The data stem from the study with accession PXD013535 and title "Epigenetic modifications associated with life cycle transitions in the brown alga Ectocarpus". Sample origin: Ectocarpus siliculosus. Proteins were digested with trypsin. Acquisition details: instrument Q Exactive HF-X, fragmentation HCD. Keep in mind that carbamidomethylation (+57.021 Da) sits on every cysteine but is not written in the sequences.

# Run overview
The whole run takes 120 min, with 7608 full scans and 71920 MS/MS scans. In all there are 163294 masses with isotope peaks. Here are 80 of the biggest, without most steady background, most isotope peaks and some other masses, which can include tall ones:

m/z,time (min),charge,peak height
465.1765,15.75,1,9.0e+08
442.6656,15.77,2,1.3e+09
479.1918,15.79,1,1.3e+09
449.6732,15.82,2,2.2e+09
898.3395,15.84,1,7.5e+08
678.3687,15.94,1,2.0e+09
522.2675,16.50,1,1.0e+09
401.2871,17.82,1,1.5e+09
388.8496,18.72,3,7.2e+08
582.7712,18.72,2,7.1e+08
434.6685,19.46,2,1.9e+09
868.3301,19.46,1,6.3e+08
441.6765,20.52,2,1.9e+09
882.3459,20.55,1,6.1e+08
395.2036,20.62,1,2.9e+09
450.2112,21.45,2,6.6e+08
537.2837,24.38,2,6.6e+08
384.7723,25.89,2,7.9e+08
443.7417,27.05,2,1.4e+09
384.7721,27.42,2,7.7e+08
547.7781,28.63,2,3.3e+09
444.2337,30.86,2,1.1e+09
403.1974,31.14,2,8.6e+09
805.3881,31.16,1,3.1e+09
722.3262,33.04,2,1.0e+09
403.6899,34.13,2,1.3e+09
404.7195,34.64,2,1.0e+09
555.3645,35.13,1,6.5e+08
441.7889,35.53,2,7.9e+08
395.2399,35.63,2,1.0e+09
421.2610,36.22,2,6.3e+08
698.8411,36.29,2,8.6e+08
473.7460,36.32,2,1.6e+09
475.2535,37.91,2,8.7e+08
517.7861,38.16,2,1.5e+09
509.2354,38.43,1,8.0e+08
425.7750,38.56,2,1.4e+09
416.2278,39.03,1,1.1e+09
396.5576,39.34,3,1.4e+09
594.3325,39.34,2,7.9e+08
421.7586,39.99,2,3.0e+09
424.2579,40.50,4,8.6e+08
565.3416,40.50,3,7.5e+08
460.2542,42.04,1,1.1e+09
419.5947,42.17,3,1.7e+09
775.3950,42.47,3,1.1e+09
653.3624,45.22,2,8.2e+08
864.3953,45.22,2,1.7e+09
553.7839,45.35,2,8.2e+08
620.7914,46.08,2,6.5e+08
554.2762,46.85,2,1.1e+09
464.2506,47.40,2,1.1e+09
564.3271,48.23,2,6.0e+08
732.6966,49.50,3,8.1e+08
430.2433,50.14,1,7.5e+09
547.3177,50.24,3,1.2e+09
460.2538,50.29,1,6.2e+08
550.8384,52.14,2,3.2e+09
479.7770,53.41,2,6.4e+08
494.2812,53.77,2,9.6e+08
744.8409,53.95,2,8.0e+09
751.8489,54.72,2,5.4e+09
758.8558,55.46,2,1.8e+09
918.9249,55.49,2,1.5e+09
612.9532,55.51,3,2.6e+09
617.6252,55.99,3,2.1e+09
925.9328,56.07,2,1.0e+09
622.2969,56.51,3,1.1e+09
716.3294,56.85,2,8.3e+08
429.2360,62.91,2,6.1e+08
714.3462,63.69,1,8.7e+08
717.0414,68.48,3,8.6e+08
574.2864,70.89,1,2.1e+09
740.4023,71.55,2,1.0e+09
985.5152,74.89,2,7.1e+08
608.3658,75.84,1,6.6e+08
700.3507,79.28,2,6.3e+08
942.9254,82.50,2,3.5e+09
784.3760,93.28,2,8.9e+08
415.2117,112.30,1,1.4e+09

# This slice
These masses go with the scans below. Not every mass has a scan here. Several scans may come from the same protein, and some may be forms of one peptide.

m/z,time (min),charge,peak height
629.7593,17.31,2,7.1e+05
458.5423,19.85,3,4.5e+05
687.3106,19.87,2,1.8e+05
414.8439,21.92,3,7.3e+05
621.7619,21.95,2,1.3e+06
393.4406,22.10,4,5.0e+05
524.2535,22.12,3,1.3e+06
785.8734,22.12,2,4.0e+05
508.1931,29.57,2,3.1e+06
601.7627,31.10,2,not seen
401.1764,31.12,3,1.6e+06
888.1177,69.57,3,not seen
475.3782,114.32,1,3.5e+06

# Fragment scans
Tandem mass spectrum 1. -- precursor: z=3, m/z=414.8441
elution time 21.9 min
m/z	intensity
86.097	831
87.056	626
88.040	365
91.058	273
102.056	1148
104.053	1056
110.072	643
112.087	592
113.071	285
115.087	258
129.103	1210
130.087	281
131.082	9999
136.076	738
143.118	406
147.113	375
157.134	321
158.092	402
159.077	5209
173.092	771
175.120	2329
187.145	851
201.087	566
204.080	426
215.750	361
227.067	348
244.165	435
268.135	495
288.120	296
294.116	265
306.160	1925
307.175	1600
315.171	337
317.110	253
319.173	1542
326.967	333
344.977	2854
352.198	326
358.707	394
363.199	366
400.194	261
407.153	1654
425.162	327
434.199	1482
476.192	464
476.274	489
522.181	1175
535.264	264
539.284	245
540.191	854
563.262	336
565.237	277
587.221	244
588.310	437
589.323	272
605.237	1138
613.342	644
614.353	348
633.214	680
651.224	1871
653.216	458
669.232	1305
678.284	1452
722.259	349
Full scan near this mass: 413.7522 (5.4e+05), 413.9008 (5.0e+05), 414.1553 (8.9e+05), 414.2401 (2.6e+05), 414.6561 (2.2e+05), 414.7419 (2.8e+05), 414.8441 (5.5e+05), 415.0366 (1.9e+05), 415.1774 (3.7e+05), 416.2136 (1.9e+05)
Peaks accounted for:
175.120 y1
319.173 y3
434.199 y4
678.284 b6
104.053 M immonium
136.076 Y immonium
112.087 R-NH3 immonium
158.092 y1-NH3
88.040 D immonium
563.262 b5
565.237 y5
535.264 a5
400.194 b4
Putative IDs:
1. ARDGYDMDGSR [secure]
From: RRM domain-containing protein (Esi_0000_0324, D8LB97)

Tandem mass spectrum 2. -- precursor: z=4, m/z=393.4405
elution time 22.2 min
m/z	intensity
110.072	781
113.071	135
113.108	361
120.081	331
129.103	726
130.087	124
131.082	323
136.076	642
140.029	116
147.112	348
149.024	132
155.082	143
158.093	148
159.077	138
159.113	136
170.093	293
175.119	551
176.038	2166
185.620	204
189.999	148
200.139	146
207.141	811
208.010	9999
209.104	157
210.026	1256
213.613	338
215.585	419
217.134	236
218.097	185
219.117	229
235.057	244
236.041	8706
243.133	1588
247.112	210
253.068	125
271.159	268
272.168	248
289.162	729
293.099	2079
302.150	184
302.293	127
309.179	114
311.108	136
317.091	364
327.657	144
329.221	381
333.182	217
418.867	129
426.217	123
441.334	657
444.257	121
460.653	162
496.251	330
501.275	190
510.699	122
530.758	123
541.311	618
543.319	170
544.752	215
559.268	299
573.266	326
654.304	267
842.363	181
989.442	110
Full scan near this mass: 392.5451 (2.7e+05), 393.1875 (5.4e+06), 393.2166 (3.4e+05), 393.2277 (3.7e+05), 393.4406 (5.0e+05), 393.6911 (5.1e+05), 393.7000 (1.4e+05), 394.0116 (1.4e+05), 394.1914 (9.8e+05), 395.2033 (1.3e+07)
Peaks accounted for:
243.133 b4++
110.072 H immonium
289.162 y3
175.119 y1
213.613 y4++
120.081 F immonium
573.266 b12++
654.304 y8
544.752 b11++
185.620 b3++
842.363 y10
158.093 y1-NH3
327.657 y8++
426.217 y4
989.442 y11
Putative IDs:
1. GRRDPFGMGGGGHGGR [probable]
From: RRM domain-containing protein (Esi_0000_0324, D8LB97)

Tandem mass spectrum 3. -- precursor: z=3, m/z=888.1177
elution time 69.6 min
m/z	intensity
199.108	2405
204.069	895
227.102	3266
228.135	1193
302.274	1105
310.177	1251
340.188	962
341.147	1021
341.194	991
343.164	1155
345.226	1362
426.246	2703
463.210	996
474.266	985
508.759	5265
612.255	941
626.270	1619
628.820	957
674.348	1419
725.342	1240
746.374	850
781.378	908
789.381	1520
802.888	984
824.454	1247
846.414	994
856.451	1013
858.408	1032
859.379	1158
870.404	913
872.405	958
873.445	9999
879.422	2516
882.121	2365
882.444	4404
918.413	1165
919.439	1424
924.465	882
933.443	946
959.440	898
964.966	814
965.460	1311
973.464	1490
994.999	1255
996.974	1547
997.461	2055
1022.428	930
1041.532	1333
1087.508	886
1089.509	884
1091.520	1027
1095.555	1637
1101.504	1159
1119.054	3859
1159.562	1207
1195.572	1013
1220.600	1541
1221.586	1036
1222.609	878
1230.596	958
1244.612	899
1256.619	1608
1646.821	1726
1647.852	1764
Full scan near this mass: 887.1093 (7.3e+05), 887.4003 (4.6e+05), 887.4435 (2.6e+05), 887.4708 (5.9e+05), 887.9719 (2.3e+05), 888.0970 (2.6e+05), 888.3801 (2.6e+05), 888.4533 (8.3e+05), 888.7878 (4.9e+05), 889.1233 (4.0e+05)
Peaks accounted for:
508.759 y9++
882.444 precursor-NH3+++
1119.054 y20++
426.246 b4
199.108 b2
882.121 precursor-H2O+++
1646.821 b15
789.381 y7
674.348 y6
345.226 y3
994.999 b18++
1159.562 b21++
474.266 y4
1244.612 b23++
Putative IDs:
1. TPARPPAFGFITFQDARDAEEAVR [probable]
From: RRM domain-containing protein (Esi_0000_0324, D8LB97)

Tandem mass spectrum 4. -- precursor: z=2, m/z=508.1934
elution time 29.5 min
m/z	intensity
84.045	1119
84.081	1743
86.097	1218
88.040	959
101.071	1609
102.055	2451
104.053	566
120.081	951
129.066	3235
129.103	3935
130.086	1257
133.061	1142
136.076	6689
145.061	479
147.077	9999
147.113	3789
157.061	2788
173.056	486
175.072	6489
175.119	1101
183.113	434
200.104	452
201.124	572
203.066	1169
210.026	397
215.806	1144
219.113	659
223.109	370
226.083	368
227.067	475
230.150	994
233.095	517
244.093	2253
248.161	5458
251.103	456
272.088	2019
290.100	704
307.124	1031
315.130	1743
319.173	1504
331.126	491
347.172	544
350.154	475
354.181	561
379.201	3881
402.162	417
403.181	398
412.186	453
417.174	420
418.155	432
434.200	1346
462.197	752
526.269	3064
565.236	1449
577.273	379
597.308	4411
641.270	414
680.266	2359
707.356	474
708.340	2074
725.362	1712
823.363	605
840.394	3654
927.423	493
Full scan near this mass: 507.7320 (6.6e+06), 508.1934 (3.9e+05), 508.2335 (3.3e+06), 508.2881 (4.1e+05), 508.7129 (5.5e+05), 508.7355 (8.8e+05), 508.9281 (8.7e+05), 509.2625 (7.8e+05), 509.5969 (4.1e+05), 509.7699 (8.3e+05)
Relative to scan 1, this peptide measures about 227.14 Da lighter. Shared peaks include scan 1's y1, y3, y4 and y5. Moved by the same mass: scan 1's b4 to 173.056 (b2 here).
Peaks accounted for:
136.076 Y immonium
680.266 y6
319.173 y3
565.236 y5
434.200 y4
175.119 y1
88.040 a1
104.053 M immonium
173.056 b2
145.061 a2
417.174 y4-NH3
Putative IDs:
1. DGYDMDGSR [secure]
From: RRM domain-containing protein (Esi_0000_0324, D8LB97)
Further peaks fit a co-eluting peptide: SSDQAFMTK/2 at m/z 507.73, with y1 147.113, b2 175.072, y2 248.161, b3 290.100, y3 379.201, b4 418.155, y4 526.269, y5 597.308, y6 725.362, y7 840.394, y8 927.423

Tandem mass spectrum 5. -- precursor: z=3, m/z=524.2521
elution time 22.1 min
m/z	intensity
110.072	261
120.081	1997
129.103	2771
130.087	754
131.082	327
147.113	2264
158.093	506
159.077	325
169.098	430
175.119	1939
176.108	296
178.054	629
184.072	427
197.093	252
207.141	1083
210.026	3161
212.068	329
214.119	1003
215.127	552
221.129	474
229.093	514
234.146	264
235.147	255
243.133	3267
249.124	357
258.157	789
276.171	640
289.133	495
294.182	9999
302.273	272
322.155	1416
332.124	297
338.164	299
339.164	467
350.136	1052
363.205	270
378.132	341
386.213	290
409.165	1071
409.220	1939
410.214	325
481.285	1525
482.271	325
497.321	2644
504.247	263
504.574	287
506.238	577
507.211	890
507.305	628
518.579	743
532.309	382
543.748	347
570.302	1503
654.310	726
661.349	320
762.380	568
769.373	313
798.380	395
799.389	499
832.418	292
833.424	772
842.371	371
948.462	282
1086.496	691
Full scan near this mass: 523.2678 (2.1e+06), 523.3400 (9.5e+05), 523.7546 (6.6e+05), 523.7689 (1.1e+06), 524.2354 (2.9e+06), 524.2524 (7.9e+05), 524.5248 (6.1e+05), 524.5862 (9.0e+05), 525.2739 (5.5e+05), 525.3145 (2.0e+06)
Same neutral mass as scan 2, at another charge and at about the same time. The peaks in common include that scan's b4++, y1, y8 and y10.
Peaks accounted for:
243.133 b4++
120.081 F immonium
175.119 y1
518.579 precursor-NH3+++
654.310 y8
1086.496 y12
158.093 y1-NH3
842.371 y10
543.748 y12++
769.373 b7-NH3
110.072 H immonium
Putative IDs:
1. GRRDPFGMGGGGHGGR [probable]
From: RRM domain-containing protein (Esi_0000_0324, D8LB97)

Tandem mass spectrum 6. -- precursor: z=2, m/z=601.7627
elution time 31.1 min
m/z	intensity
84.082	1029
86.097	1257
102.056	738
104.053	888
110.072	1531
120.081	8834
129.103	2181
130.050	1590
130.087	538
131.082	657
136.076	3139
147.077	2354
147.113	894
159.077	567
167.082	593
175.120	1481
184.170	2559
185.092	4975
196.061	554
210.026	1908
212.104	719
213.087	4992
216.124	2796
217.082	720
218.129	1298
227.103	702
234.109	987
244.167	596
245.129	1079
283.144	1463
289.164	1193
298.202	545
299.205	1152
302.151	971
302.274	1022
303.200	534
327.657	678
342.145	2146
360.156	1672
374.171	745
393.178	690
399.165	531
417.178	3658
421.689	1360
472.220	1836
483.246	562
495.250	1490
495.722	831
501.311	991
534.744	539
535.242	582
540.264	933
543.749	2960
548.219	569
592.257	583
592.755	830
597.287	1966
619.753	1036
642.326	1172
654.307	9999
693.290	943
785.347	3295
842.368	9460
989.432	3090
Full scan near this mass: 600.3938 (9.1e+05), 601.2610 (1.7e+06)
Peaks accounted for:
654.307 y8
842.368 y10
120.081 F immonium
213.087 b2
185.092 a2
417.178 b4
785.347 y9
989.432 y11
543.749 y12++
342.145 b3-H2O
597.287 y7
360.156 b3
110.072 H immonium
175.120 y1
421.689 y10++
289.164 y3
245.129 int(PF)
302.151 int(PFG)
540.264 y6
104.053 M immonium
592.755 precursor-NH3++
393.178 y9++
327.657 y8++
592.257 precursor-H2O++
535.242 y12-NH3++
548.219 b5
483.246 y5
399.165 b4-H2O
Putative IDs:
1. DPFGMGGGGHGGR with an M+1 precursor [secure]
From: RRM domain-containing protein (Esi_0000_0324, D8LB97)

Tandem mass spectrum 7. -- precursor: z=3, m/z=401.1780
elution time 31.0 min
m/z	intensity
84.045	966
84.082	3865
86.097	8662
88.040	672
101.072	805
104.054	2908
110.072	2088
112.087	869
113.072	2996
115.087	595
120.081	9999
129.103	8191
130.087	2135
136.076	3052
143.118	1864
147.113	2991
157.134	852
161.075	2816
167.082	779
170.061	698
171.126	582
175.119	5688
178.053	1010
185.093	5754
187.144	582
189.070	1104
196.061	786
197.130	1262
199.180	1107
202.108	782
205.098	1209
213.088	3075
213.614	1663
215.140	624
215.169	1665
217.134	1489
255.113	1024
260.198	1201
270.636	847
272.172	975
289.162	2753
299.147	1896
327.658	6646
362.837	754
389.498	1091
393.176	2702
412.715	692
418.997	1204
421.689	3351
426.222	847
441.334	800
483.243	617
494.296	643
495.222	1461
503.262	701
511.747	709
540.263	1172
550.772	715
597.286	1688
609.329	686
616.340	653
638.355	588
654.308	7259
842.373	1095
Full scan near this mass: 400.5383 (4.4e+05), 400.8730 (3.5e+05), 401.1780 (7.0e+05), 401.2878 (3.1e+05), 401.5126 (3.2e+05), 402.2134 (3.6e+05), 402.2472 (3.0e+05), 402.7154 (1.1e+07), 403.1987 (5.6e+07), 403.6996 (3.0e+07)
Against scan 2, this peptide measures about 369.22 Da lighter. The peaks in common include scan 2's y1, y3, y4, y4++, y8, y8++ and y10.
Peaks accounted for:
120.081 F immonium
654.308 y8
327.658 y8++
185.093 a2
175.119 y1
421.689 y10++
213.088 b2
104.054 M immonium
161.075 int(GM-CO)
289.162 y3
393.176 y9++
110.072 H immonium
299.147 y7++
597.286 y7
213.614 y4++
495.222 y11++
205.098 int(FG)
540.263 y6
189.070 int(GM)
842.373 y10
112.087 R-NH3 immonium
270.636 y6++
426.222 y4
362.837 y12+++
88.040 a1
483.243 y5
Putative IDs:
1. DPFGMGGGGHGGR [secure]
From: RRM domain-containing protein (Esi_0000_0324, D8LB97)

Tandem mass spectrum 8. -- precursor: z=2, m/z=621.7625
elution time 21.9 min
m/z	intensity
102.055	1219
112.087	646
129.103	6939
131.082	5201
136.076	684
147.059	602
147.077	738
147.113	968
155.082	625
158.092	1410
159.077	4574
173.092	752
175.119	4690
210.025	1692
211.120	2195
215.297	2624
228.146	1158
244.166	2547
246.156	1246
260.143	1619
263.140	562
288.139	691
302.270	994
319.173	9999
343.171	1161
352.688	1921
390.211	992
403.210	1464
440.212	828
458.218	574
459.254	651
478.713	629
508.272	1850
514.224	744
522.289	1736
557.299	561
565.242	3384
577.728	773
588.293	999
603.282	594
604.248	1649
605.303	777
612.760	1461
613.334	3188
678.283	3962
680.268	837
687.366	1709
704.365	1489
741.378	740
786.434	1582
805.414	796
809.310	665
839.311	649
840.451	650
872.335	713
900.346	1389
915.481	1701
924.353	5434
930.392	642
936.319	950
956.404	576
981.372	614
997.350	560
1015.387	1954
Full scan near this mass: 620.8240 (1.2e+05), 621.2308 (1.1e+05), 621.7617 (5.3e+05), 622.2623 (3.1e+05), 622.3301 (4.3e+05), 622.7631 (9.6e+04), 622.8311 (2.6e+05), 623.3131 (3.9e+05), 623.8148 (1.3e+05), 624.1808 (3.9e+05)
The same neutral mass as scan 1, at another charge and at about the same time. Recurring here: scan 1's b6, y1, y3 and y5.
Peaks accounted for:
319.173 y3
924.353 b8
175.119 y1
678.283 b6
565.242 y5
211.120 b2-NH3
1015.387 y9
612.760 precursor-H2O++
158.092 y1-NH3
900.346 y8
343.171 b3
228.146 b2
680.268 y6
577.728 y10-NH3++
136.076 Y immonium
112.087 R-NH3 immonium
981.372 b9
Putative IDs:
1. ARDGYDMDGSR [secure]
From: RRM domain-containing protein (Esi_0000_0324, D8LB97)
Further peaks fit a co-eluting peptide: EAKEVVENTPK/2 at m/z 622.33, with y1 147.113, y2 244.166, y4 459.254, y6 687.366, y7 786.434, y8 915.481

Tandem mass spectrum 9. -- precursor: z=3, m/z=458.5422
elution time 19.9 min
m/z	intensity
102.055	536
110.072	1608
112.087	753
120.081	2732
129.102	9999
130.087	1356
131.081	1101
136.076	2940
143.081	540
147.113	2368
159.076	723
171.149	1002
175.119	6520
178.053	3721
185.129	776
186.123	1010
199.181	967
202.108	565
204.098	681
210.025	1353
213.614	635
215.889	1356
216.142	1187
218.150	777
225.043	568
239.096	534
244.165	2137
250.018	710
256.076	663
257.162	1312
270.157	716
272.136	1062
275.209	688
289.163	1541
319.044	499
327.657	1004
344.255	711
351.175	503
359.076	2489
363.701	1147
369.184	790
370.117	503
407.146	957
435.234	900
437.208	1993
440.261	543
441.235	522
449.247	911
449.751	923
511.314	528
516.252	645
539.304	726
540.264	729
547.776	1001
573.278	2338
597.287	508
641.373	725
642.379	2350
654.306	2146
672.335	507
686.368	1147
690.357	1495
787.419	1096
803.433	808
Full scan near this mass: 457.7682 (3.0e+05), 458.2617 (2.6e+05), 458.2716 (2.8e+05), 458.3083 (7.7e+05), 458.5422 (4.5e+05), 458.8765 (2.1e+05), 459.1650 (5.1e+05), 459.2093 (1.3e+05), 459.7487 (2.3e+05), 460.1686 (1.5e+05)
Compared with scan 7, the neutral mass is about 172.09 Da heavier. The peaks in common include that scan's y1, y3, y4++, y6, y7, y8 and y8++.
Peaks accounted for:
175.119 y1
120.081 F immonium
573.278 b5
654.306 y8
437.208 precursor-CH4SO+++
110.072 H immonium
289.163 y3
272.136 b2
327.657 y8++
369.184 b3
112.087 R-NH3 immonium
540.264 y6
516.252 b4
213.614 y4++
597.287 y7
351.175 b3-H2O
Putative IDs:
1. RDPFGM(+15.99)GGGGHGGR [secure]
From: RRM domain-containing protein (Esi_0000_0324, D8LB97)

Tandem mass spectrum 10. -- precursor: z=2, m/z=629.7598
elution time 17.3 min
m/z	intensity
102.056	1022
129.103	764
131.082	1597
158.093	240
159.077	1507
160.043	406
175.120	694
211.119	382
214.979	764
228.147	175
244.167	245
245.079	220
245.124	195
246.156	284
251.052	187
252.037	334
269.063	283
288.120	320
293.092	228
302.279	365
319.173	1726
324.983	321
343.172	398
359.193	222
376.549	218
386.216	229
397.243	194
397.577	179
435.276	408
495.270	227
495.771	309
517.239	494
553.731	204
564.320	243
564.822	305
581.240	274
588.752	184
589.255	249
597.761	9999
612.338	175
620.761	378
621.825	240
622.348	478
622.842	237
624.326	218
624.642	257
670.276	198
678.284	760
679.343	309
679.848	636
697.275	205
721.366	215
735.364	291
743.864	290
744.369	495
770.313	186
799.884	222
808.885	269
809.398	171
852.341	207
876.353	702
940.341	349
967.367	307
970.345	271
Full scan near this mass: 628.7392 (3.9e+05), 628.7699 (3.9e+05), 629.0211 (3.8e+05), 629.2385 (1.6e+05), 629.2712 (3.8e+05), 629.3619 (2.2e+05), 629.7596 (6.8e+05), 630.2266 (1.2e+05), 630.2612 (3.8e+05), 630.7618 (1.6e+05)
Compared with scan 1, this peptide measures about 15.99 Da heavier. Shared peaks include scan 1's b6, y1 and y3. Moved by the same mass: that scan's y5 to 581.240.
Peaks accounted for:
597.761 precursor-CH4SO++
319.173 y3
678.284 b6
876.353 b8-CH4SO
175.120 y1
517.239 y5-CH4SO
343.172 b3
211.119 b2-NH3
620.761 precursor-H2O++
940.341 b8
581.240 y5
158.093 y1-NH3
245.124 y2-NH3
228.147 b2
Putative IDs:
1. ARDGYDM(+15.99)DGSR [secure]
From: RRM domain-containing protein (Esi_0000_0324, D8LB97)

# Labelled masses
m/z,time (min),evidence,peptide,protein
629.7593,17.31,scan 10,ARDGYDM(+15.99)DGSR,RRM domain-containing protein (D8LB97)
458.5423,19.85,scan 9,RDPFGM(+15.99)GGGGHGGR,RRM domain-containing protein (D8LB97)
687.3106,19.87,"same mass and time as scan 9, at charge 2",RDPFGM(+15.99)GGGGHGGR,RRM domain-containing protein (D8LB97)
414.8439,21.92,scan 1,ARDGYDMDGSR,RRM domain-containing protein (D8LB97)
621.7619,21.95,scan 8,ARDGYDMDGSR,RRM domain-containing protein (D8LB97)
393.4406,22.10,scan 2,GRRDPFGMGGGGHGGR,RRM domain-containing protein (D8LB97)
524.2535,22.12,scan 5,GRRDPFGMGGGGHGGR,RRM domain-containing protein (D8LB97)
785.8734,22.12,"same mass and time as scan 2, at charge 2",GRRDPFGMGGGGHGGR,RRM domain-containing protein (D8LB97)
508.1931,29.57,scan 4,DGYDMDGSR,RRM domain-containing protein (D8LB97)
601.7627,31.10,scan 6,DPFGMGGGGHGGR with an M+1 precursor,RRM domain-containing protein (D8LB97)
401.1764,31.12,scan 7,DPFGMGGGGHGGR,RRM domain-containing protein (D8LB97)
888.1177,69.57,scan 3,TPARPPAFGFITFQDARDAEEAVR,RRM domain-containing protein (D8LB97)
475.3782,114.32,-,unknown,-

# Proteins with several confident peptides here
- Scans 1, 2, 3, 4, 5, 6, 7, 8, 9 and 10: 6 peptides of RRM domain-containing protein (Esi_0000_0324, D8LB97). These scans cover residues 35-69 and 77-92 of its 330 residues.